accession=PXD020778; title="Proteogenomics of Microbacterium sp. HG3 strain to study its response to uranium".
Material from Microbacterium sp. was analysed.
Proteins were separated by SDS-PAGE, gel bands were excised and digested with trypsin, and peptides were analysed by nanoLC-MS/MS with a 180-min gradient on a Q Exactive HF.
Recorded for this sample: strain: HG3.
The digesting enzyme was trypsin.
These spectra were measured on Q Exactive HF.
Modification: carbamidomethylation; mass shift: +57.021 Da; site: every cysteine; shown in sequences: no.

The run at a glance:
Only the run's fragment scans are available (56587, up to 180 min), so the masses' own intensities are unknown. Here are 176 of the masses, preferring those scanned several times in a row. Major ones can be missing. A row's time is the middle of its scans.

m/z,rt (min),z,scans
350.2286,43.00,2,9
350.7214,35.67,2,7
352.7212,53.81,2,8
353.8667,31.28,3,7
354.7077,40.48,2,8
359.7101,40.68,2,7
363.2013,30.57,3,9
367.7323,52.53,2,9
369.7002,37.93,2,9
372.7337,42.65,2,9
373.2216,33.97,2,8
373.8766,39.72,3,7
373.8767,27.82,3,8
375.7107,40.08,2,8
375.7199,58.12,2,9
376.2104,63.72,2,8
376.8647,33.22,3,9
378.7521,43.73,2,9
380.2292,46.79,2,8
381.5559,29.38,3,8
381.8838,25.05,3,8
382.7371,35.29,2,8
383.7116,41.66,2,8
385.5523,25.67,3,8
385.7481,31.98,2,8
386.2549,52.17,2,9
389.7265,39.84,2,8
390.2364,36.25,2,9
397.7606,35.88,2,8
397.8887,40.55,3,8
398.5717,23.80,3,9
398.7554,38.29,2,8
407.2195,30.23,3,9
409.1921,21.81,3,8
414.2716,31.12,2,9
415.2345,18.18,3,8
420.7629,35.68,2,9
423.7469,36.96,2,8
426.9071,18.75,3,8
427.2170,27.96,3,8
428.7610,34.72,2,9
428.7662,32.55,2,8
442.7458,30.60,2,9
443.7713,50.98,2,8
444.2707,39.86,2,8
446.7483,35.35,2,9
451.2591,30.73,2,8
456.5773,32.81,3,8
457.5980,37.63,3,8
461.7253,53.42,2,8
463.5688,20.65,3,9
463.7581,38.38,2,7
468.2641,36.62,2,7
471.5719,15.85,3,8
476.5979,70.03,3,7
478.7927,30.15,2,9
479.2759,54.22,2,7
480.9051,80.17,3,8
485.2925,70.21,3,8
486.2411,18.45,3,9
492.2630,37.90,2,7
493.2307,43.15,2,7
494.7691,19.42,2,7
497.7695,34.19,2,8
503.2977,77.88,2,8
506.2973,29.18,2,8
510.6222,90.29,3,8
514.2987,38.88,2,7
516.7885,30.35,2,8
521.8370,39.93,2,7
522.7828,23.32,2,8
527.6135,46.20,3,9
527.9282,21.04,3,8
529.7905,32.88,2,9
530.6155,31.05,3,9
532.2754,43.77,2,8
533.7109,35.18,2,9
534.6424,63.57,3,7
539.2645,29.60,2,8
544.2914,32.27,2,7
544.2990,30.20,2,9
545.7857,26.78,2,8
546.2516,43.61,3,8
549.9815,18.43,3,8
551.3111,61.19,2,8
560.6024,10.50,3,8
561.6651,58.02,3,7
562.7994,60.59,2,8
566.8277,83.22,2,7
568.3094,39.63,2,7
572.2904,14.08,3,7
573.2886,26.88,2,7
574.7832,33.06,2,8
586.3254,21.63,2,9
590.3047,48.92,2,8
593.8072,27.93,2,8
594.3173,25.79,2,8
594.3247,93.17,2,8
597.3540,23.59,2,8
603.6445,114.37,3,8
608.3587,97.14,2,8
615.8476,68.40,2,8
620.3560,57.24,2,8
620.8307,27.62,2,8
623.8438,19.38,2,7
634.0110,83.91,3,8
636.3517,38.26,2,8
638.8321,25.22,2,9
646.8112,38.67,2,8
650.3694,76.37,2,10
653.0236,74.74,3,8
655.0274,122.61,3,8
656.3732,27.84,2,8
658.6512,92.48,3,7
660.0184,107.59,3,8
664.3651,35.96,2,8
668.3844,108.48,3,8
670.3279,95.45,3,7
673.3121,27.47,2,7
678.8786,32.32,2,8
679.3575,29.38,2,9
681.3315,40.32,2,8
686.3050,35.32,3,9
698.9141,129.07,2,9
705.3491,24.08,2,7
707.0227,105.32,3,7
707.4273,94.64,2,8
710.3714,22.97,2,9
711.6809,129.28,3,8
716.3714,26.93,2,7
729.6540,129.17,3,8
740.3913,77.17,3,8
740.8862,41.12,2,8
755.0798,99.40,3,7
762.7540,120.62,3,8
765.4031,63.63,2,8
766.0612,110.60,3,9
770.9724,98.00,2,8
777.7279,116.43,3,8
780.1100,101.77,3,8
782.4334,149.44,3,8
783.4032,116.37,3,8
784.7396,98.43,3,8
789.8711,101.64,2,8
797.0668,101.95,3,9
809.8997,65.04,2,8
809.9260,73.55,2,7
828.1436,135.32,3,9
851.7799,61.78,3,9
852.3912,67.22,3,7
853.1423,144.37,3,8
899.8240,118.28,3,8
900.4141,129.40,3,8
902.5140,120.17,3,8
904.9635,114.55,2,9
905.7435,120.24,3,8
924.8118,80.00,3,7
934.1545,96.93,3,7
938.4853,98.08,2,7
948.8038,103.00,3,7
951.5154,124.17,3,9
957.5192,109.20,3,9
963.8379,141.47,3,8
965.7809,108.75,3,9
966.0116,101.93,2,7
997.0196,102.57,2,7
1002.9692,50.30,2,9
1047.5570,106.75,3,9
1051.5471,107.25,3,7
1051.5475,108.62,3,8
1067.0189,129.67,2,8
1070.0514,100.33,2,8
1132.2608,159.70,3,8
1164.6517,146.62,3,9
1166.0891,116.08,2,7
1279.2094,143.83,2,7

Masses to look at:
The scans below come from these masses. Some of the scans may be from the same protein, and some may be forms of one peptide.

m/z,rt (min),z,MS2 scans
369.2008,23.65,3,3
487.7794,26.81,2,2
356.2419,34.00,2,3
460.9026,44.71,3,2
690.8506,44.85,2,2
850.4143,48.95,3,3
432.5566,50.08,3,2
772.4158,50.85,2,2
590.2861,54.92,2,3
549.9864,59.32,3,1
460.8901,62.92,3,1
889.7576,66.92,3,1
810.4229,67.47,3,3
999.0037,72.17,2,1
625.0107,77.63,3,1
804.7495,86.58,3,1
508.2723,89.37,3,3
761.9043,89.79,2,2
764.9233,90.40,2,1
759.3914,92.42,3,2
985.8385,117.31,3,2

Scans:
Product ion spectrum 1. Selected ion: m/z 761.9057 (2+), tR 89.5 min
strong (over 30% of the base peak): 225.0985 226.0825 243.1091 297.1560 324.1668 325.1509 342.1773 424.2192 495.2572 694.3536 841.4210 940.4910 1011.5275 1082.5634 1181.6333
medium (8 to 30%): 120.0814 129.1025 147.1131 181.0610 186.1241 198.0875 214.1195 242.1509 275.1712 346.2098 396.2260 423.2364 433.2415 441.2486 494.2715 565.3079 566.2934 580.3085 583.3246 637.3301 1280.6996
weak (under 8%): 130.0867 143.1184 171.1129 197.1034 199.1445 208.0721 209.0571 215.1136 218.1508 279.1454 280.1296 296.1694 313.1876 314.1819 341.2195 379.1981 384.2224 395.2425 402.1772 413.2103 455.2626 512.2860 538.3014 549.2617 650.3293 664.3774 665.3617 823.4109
Rank 1: QNVVAAVFGGFSAGAK
Chance of being right: 0.99
Peak labels:
120.08 → F immonium
129.10 → y1-18
130.09 → y1-17
143.12 → VA-28 internal
147.11 → y1
171.11 → VA internal
186.12 → NV-28 internal
199.14 → VV internal
214.12 → NV internal
215.11 → a2
218.15 → y2
225.10 → b2-18
226.08 → b2-17
242.15 → VAA internal
243.11 → b2
275.17 → y3
313.19 → NVV internal
314.18 → a3
324.17 → b3-18
325.15 → b3-17
341.22 → VVAA internal
342.18 → b3
346.21 → y4
384.22 → NVVA internal
423.24 → b4-18
424.22 → b4-17
433.24 → y5
441.25 → b4
494.27 → b5-18
495.26 → b5-17
512.29 → b5
565.31 → b6-18
566.29 → b6-17
580.31 → y6
583.32 → b6
637.33 → y7
664.38 → b7-18
665.36 → b7-17
694.35 → y8
823.41 → y9-18
841.42 → y9
940.49 → y10
1011.53 → y11
1082.56 → y12
1181.63 → y13
1280.70 → y14

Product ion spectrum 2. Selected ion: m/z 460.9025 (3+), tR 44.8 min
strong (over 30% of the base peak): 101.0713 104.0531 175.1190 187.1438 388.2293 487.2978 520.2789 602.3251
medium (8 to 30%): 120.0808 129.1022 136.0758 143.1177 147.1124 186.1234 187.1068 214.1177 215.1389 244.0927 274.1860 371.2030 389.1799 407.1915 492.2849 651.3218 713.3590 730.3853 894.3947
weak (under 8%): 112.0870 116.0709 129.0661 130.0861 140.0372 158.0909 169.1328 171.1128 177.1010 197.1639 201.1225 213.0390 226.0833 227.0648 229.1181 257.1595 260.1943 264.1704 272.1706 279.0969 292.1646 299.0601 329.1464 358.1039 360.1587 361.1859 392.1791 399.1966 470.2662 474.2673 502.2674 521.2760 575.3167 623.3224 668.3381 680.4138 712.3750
Rank 1: KYDLMQDVNVR
Chance of being right: 0.99
Peak labels:
101.07 → Q immonium
104.05 → M immonium
112.09 → R-17 immonium
136.08 → Y immonium
158.09 → y1-17
175.12 → y1
186.12 → VN-28 internal
201.12 → DL-28 internal
214.12 → VN internal
229.12 → DL internal
244.09 → QD internal
257.16 → y2-17
264.17 → a2
274.19 → y2
279.10 → YD internal
292.16 → b2
329.15 → DVN internal
360.16 → DLM internal
371.20 → y3-17
388.23 → y3
389.18 → b3-18
392.18 → YDL internal
407.19 → b3
470.27 → y4-17
487.30 → y4
502.27 → b4-18
520.28 → b4
602.33 → y5
623.32 → a5
651.32 → b5
712.38 → y6-18
713.36 → y6-17
730.39 → y6
894.39 → b7

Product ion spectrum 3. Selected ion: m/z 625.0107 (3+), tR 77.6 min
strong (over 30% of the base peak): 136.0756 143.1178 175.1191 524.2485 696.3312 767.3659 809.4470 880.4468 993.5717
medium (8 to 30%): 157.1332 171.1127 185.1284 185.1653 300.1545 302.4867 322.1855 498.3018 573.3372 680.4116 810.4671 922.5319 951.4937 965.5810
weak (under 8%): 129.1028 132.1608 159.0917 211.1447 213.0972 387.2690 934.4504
Rank 1: LRLPEAELALAATGYER
Chance of being right: 0.99
Peak labels:
136.08 → Y immonium
157.13 → LA-28 internal
175.12 → y1
185.13 → LA internal
211.14 → LP internal
524.25 → y4
680.41 → b6
696.33 → y6
767.37 → y7
809.45 → b7
880.45 → y8
922.53 → b8
934.45 → y9-17
951.49 → y9
965.58 → a9
993.57 → b9

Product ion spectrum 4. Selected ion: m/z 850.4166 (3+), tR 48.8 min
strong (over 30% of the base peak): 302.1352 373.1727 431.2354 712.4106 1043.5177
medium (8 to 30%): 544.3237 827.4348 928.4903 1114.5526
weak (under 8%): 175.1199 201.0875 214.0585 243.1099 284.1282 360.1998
Rank 1: TAEALAGTTTGFANQADTDPAIAANR with an M+1 precursor
Chance of being right: 0.90
Peak labels:
175.12 → y1
201.09 → AE internal
243.11 → NQ internal
284.13 → b3-18
302.14 → b3
360.20 → y3
373.17 → b4
431.24 → y4
544.32 → y5
712.41 → y7
827.43 → y8
928.49 → y9
1043.52 → y10
1114.55 → y11

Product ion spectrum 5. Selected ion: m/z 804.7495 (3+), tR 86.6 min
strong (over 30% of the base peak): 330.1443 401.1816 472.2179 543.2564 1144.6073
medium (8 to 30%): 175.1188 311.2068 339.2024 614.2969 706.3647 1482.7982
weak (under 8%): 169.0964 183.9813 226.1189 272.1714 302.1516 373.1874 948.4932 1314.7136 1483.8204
Rank 1: [Gln->pyro-Glu]-QAFAAAAASSAPAGLPVELPEHAPR
Chance of being right: 0.99
Peak labels:
169.10 → AP internal
175.12 → y1
226.12 → PAG internal
272.17 → y2
302.15 → a3
330.14 → b3
339.20 → PAGL internal
373.19 → a4
401.18 → b4
472.22 → b5
543.26 → b6
614.30 → b7
706.36 → y6
948.49 → y8
1144.61 → y10
1314.71 → y12
1482.80 → y14

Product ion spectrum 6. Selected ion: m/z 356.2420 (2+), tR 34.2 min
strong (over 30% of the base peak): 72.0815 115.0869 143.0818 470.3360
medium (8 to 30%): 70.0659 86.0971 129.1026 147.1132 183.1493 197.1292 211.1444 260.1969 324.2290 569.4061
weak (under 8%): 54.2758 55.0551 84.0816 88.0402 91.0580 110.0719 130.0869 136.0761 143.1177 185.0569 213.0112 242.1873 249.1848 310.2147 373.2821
Rank 1: AAVPILK
Chance of being right: 0.98
Peak labels:
70.07 → P immonium
72.08 → V immonium
84.08 → K-17 immonium
86.10 → L/I immonium
115.09 → a2
129.10 → y1-18
130.09 → y1-17
143.08 → b2
147.11 → y1
183.15 → PI-28 internal
197.13 → VP internal
211.14 → PI internal
242.19 → y2-18
260.20 → y2
310.21 → VPI internal
324.23 → PIL internal
373.28 → y3
470.34 → y4
569.41 → y5

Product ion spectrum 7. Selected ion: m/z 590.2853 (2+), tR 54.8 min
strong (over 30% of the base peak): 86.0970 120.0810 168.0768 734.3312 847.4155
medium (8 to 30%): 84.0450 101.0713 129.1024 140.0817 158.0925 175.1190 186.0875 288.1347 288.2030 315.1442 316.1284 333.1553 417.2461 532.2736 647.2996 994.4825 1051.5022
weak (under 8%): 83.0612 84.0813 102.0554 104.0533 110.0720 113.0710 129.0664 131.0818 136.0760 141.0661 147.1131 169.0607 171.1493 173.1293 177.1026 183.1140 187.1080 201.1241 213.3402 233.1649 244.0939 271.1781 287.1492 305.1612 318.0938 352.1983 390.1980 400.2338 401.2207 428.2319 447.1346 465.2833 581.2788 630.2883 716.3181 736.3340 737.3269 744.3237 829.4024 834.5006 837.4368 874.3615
Rank 1: QGFLSDDELR
Chance of being right: 0.99
Peak labels:
84.05 → E-18 immonium
86.10 → L/I immonium
101.07 → a1
102.06 → E immonium
120.08 → F immonium
158.09 → a2
168.08 → b2-18
169.06 → b2-17
173.13 → LS-28 internal
175.12 → y1
183.11 → LS-18 internal
186.09 → b2
201.12 → LS internal
271.18 → y2-17
288.20 → y2
305.16 → a3
315.14 → b3-18
316.13 → b3-17
318.09 → SDD internal
333.16 → b3
417.25 → y3
428.23 → b4-18
447.13 → SDDE internal
532.27 → y4
581.28 → p-18^2+
630.29 → b6-18
647.30 → y5
716.32 → y6-18
734.33 → y6
829.40 → y7-18
847.42 → y7
874.36 → b8-18
994.48 → y8
1051.50 → y9

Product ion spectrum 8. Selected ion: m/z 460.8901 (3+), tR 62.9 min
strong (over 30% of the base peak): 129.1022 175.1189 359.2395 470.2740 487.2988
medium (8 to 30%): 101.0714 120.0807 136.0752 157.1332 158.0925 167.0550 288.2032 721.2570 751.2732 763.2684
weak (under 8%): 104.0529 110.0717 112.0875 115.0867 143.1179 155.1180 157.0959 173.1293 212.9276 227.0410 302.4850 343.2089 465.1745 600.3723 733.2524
Rank 1: unidentified

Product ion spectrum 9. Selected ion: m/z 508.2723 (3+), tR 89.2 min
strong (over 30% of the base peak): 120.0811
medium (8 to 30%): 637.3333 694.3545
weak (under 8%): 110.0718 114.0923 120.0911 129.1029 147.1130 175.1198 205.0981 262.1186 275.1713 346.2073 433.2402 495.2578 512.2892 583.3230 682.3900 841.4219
The same neutral mass as scan 1, at another charge and at about the same time. Shared peaks include that scan's b6, y1, y3, y4, y5, y7, y8 and y9.
Rank 1: QNVVAAVFGGFSAGAK
Chance of being right: 0.99
Peak labels:
120.08 → F immonium
129.10 → y1-18
147.11 → y1
205.10 → FG internal
262.12 → FGG internal
275.17 → y3
346.21 → y4
433.24 → y5
495.26 → b5-17
512.29 → b5
583.32 → b6
637.33 → y7
682.39 → b7
694.35 → y8
841.42 → y9

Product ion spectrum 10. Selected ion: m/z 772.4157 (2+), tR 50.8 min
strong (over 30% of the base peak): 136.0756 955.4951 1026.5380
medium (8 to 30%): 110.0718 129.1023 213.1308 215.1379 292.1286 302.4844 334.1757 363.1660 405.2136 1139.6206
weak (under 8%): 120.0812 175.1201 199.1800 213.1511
Rank 1: IGYAIAPAAVAENQR
Chance of being right: 0.90
Peak labels:
136.08 → Y immonium
175.12 → y1
292.13 → GYA internal
334.18 → b3
405.21 → b4
955.50 → y9
1026.54 → y10
1139.62 → y11

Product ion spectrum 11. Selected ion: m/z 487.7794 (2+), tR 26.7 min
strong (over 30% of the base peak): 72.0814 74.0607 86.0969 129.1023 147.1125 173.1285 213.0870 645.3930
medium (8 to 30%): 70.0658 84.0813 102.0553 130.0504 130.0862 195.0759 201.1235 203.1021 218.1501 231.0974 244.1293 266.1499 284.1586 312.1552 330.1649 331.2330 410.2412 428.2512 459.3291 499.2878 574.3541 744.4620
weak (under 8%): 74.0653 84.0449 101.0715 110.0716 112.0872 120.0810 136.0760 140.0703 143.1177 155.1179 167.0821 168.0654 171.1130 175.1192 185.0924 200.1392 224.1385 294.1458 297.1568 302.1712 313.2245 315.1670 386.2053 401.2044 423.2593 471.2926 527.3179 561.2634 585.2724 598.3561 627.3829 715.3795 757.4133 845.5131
Rank 1: [Acetyl]-STVADKLAK
Chance of being right: 0.99
Peak labels:
72.08 → V immonium
74.06 → T immonium
84.08 → K-17 immonium
86.10 → L/I immonium
102.06 → a1
129.10 → y1-18
130.05 → b1
130.09 → y1-17
143.12 → VA-28 internal
147.11 → y1
171.11 → VA internal
200.14 → y2-18
201.12 → y2-17
203.10 → a2
213.09 → b2-18
218.15 → y2
231.10 → b2
244.13 → DK internal
302.17 → a3
312.16 → b3-18
313.22 → y3-18
315.17 → ADK internal
330.16 → b3
331.23 → y3
401.20 → b4
423.26 → y8^2+
428.25 → ADKL internal
459.33 → y4
574.35 → y5
627.38 → y6-18
645.39 → y6
744.46 → y7
757.41 → b7
845.51 → y8

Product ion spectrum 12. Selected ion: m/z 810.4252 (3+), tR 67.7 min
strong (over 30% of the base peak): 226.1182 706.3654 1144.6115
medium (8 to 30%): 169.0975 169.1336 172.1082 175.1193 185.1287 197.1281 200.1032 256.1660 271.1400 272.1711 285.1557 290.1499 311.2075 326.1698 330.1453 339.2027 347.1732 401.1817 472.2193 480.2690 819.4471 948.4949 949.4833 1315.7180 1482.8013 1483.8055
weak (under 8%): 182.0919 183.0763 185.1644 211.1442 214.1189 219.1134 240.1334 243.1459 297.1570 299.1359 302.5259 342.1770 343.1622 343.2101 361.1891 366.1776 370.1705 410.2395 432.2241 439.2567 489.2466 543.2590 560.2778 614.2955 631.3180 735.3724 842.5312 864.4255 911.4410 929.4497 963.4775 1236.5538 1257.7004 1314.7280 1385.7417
Relative to scan 5, this peptide measures about 17.03 Da heavier. Shared peaks include that scan's y1, y2, y6, y8, y10, y12 and y14. Shifted by that mass: that scan's b3 to 347.17, b5 to 489.25, b6 to 560.28, b7 to 631.32.
Rank 1: QAFAAAAASSAPAGLPVELPEHAPR
Chance of being right: 0.99
Peak labels:
169.10 → AP internal
169.13 → PV-28 internal
172.11 → y3^2+
175.12 → y1
182.09 → b2-18
183.08 → b2-17
197.13 → PV internal
200.10 → b2
211.14 → LP internal
214.12 → AAA internal
219.11 → AF internal
226.12 → PAG internal
240.13 → APA internal
272.17 → y2
285.16 → AAAA internal
290.15 → AFA internal
297.16 → APAG internal
326.17 → PVE internal
330.15 → b3-17
339.20 → PAGL internal
343.16 → SSAP internal
343.21 → y3
347.17 → b3
361.19 → AFAA internal
401.18 → b4-17
439.26 → LPVE internal
472.22 → b5-17
480.27 → y4
489.25 → b5
543.26 → b6-17
560.28 → b6
614.30 → b7-17
631.32 → b7
706.37 → y6
819.45 → y7
929.45 → b11-18
948.49 → y8
1144.61 → y10
1257.70 → y11
1314.73 → y12
1385.74 → y13
1482.80 → y14
1483.81 → y14 M+1

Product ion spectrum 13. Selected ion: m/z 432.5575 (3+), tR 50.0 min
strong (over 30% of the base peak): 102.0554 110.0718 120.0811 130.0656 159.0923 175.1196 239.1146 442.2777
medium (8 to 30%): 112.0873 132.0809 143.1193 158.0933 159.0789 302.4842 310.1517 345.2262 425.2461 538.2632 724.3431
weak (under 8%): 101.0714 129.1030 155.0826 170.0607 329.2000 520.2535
Rank 1: HTALDWEPGLR with an M+1 precursor
Chance of being right: 0.50
Other possibilities: HTAIDWEPGLR with an M+1 precursor (0.50)
The I/L forms fit the peaks equally well.
Peak labels (best match):
102.06 → E immonium
110.07 → H immonium
112.09 → R-17 immonium
155.08 → PG internal
158.09 → y1-17
159.09 → W immonium
175.12 → y1
239.11 → b2
310.15 → b3
345.23 → y3
442.28 → y4
520.25 → b5-18
538.26 → b5
724.34 → b6

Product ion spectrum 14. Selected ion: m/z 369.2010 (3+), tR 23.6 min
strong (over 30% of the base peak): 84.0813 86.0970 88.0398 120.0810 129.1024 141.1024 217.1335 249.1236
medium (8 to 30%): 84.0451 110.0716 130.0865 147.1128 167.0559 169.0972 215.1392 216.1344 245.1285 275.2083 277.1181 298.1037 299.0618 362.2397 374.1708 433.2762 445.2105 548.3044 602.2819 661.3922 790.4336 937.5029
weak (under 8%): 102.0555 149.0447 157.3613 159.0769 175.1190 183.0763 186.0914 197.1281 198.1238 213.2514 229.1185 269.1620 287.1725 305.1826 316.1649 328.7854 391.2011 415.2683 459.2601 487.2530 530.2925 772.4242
Rank 1: APFEIDASKK
Chance of being right: 0.99
Peak labels:
84.05 → E-18 immonium
84.08 → K-17 immonium
86.10 → L/I immonium
88.04 → D immonium
102.06 → E immonium
120.08 → F immonium
129.10 → y1-18
130.09 → y1-17
141.10 → a2
147.11 → y1
159.08 → AS internal
169.10 → b2
198.12 → SK-18 internal
216.13 → SK internal
217.13 → PF-28 internal
229.12 → ID internal
245.13 → PF internal
249.12 → FE-28 internal
269.16 → ASK-18 internal
275.21 → y2
277.12 → FE internal
287.17 → ASK internal
316.16 → b3
362.24 → y3
374.17 → PFE internal
415.27 → y4-18
433.28 → y4
445.21 → b4
487.25 → PFEI internal
530.29 → y5-18
548.30 → y5
602.28 → PFEID internal
661.39 → y6
772.42 → y7-18
790.43 → y7
937.50 → y8

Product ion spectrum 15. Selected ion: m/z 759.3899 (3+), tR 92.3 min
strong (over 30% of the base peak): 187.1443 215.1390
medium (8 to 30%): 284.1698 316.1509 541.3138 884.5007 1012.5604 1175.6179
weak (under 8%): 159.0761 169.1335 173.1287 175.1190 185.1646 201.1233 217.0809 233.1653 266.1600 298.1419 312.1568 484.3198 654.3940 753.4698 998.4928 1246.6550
Rank 1: TIVDTISDNAAYGAMVLGTVHK
Chance of being right: 0.90
Peak labels:
159.08 → GT internal
173.13 → IS-28 internal
187.14 → a2
201.12 → IS internal
215.14 → b2
217.08 → DT internal
266.16 → y2-18
284.17 → y2
298.14 → VDT-18 internal
316.15 → VDT internal
541.31 → y5
654.39 → y6
753.47 → y7
884.50 → y8
1012.56 → y10
1175.62 → y11
1246.66 → y12

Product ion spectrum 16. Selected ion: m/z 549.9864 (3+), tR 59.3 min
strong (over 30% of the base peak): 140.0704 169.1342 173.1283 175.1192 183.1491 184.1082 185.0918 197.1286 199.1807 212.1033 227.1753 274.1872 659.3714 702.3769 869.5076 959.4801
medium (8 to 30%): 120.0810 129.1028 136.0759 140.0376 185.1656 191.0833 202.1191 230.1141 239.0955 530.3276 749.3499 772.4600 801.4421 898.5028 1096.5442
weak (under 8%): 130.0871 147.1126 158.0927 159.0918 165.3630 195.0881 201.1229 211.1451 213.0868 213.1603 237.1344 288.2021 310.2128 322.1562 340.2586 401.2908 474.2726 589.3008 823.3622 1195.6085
Rank 1: ILLIVHGTESPVDVR
Chance of being right: 0.99
Peak labels:
158.09 → y1-17
175.12 → y1
199.18 → a2
227.18 → b2
274.19 → y2
340.26 → b3
589.30 → y11-18^2+
959.48 → y9
1096.54 → y10
1195.61 → y11
Probably co-isolated: QTPIEEIIR, 2+, precursor 549.81. Ions: b2 230.11, y2 288.20, y3 401.29, y4 530.33, y5 659.37, y6 772.46, y7 869.51

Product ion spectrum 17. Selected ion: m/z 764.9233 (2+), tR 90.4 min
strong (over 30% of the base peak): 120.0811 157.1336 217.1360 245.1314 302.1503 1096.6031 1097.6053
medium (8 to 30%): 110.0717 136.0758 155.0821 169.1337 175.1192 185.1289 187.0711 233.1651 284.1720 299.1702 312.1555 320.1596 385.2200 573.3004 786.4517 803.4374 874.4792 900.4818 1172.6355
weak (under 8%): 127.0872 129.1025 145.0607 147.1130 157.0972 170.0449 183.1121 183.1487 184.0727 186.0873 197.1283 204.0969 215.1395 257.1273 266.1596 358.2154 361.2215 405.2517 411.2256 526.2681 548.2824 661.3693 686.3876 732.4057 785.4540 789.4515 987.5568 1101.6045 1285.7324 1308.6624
Rank 1: ATFIPVDVLPDSVR
Chance of being right: 0.99
Peak labels:
120.08 → F immonium
155.08 → b2-18
175.12 → y1
302.15 → b3-18
312.16 → PVD internal
320.16 → b3
361.22 → y3
411.23 → PVDV internal
573.30 → y5
686.39 → y6
785.45 → y7
900.48 → y8
1096.60 → y10
Probably co-isolated: LMLANLAAALYTHK, 2+, precursor 765.43. Ions: y1 147.11, b2 245.13, y2 284.17, b3 358.22, y3 385.22, y4 548.28, y5 661.37, y6 732.41, y8 874.48, y10 1101.60, y12 1285.73

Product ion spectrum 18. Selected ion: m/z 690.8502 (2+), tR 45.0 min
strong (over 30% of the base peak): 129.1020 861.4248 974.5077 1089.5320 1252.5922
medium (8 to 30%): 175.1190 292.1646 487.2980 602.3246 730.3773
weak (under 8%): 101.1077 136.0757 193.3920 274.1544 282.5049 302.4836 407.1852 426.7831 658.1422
Same neutral mass as scan 2, at another charge and at about the same time. Recurring here: scan 2's b2, b3, y1, y4, y5 and y6.
Rank 1: KYDLMQDVNVR
Chance of being right: 0.99
Peak labels:
101.11 → a1
136.08 → Y immonium
175.12 → y1
274.15 → b2-18
292.16 → b2
407.19 → b3
487.30 → y4
602.32 → y5
730.38 → y6
861.42 → y7
974.51 → y8
1089.53 → y9
1252.59 → y10

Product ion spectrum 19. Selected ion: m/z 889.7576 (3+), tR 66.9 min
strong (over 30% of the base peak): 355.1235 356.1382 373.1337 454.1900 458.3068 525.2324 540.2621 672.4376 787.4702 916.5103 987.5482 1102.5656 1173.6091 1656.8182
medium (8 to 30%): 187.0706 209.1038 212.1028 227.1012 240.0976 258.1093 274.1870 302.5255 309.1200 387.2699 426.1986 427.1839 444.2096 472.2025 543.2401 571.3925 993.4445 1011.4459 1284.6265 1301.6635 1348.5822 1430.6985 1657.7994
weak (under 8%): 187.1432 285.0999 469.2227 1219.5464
Rank 1: EGADVAIAHM[Oxidation]PEEQADAEDTLALVR
Chance of being right: 0.99
Peak labels:
187.07 → b2
209.10 → AH internal
227.10 → PE internal
240.10 → b3-18
258.11 → b3
274.19 → y2
285.10 → HM[Oxidation] internal
355.12 → b4-18
356.14 → AHM[Oxidation] internal
373.13 → b4
387.27 → y3
444.21 → a5
454.19 → b5-18
458.31 → y4
469.22 → IAHM[Oxidation] internal
472.20 → b5
525.23 → b6-18
543.24 → b6
571.39 → y5
672.44 → y6
787.47 → y7
916.51 → y8
987.55 → y9
993.44 → b10-18
1011.45 → b10
1102.57 → y10
1173.61 → y11
1219.55 → b12-18
1284.63 → y12-17
1301.66 → y12
1348.58 → b13-18
1430.70 → y13
1656.82 → y15

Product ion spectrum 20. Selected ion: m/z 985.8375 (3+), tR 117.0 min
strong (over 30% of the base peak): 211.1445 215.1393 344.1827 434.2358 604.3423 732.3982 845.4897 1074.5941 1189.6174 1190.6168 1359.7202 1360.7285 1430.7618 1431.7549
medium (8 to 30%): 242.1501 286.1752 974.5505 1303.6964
Rank 1: TLAGTM[Oxidation]TDAATYGAALAGIDTQIQAVSTAR
Chance of being right: 0.90
Peak labels:
215.14 → b2
242.15 → QI internal
286.18 → b3
434.24 → y4
604.34 → y6
732.40 → y7
845.49 → y8
1074.59 → y10
1189.62 → y11
1190.62 → y11 M+1
1359.72 → y13
1360.73 → y13 M+1
1430.76 → y14
1431.75 → y14 M+1

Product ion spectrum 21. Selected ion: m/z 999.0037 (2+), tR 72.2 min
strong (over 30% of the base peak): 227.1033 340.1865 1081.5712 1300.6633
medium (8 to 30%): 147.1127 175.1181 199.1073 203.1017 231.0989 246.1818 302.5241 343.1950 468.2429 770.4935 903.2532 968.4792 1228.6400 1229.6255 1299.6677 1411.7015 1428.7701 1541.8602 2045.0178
Rank 1: TEPELQAFLDEHGGAGVVK
Chance of being right: 0.90
Peak labels:
147.11 → y1
203.10 → a2
231.10 → b2
246.18 → y2
340.19 → PEL internal
468.24 → PELQ internal
968.48 → y10
1081.57 → y11
1228.64 → y12
1299.67 → y13

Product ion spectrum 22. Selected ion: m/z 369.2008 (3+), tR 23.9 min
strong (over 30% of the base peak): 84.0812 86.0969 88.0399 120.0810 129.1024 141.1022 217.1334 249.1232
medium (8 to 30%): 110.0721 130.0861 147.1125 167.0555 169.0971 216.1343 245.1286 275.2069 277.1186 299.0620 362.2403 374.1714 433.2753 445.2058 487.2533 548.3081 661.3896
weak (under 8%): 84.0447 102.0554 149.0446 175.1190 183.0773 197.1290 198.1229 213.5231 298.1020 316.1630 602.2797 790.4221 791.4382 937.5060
The same precursor as scan 14 and at about the same time. The peaks in common include that scan's y1, y2, y3, y4, y5, y6, y7 and y8.
Rank 1: APFEIDASKK
Chance of being right: 0.99
Peak labels:
84.04 → E-18 immonium
84.08 → K-17 immonium
86.10 → L/I immonium
88.04 → D immonium
102.06 → E immonium
120.08 → F immonium
129.10 → y1-18
130.09 → y1-17
141.10 → a2
147.11 → y1
169.10 → b2
198.12 → SK-18 internal
216.13 → SK internal
217.13 → PF-28 internal
245.13 → PF internal
249.12 → FE-28 internal
275.21 → y2
277.12 → FE internal
316.16 → b3
362.24 → y3
374.17 → PFE internal
433.28 → y4
445.21 → b4
487.25 → PFEI internal
548.31 → y5
602.28 → PFEID internal
661.39 → y6
790.42 → y7
937.51 → y8

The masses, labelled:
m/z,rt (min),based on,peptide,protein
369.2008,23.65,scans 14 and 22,APFEIDASKK,-
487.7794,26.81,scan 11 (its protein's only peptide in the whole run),[Acetyl]-STVADKLAK,Membrane protein (A0A147EZC3) (rests on one peptide)
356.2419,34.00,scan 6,AAVPILK,NAD(P)-dependent oxidoreductase (A0ACD4B5H1)
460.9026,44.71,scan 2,KYDLMQDVNVR,NAD(P)-dependent oxidoreductase (A0ACD4B5H1)
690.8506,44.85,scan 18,KYDLMQDVNVR,NAD(P)-dependent oxidoreductase (A0ACD4B5H1)
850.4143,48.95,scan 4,TAEALAGTTTGFANQADTDPAIAANR with an M+1 precursor,-
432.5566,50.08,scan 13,HTALDWEPGLR with an M+1 precursor (I or L uncertain),-
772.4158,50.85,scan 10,IGYAIAPAAVAENQR,hisC
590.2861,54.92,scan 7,QGFLSDDELR,-
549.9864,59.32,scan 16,ILLIVHGTESPVDVR,-
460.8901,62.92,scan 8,unassigned,-
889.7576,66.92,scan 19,EGADVAIAHM[Oxidation]PEEQADAEDTLALVR,-
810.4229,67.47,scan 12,QAFAAAAASSAPAGLPVELPEHAPR,-
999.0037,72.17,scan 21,TEPELQAFLDEHGGAGVVK,-
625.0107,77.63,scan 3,LRLPEAELALAATGYER,-
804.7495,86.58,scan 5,[Gln->pyro-Glu]-QAFAAAAASSAPAGLPVELPEHAPR,-
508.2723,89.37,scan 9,QNVVAAVFGGFSAGAK,-
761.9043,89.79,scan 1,QNVVAAVFGGFSAGAK,-
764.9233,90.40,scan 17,ATFIPVDVLPDSVR,-
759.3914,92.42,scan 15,TIVDTISDNAAYGAMVLGTVHK,-
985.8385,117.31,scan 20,TLAGTM[Oxidation]TDAATYGAALAGIDTQIQAVSTAR,-

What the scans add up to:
- Scans 2, 6 and 18: 2 peptides of NAD(P)-dependent oxidoreductase (NMQ05_16205, A0ACD4B5H1, Microbacterium maritypicum). These scans cover residues 112-122 and 130-136 of its 276 residues.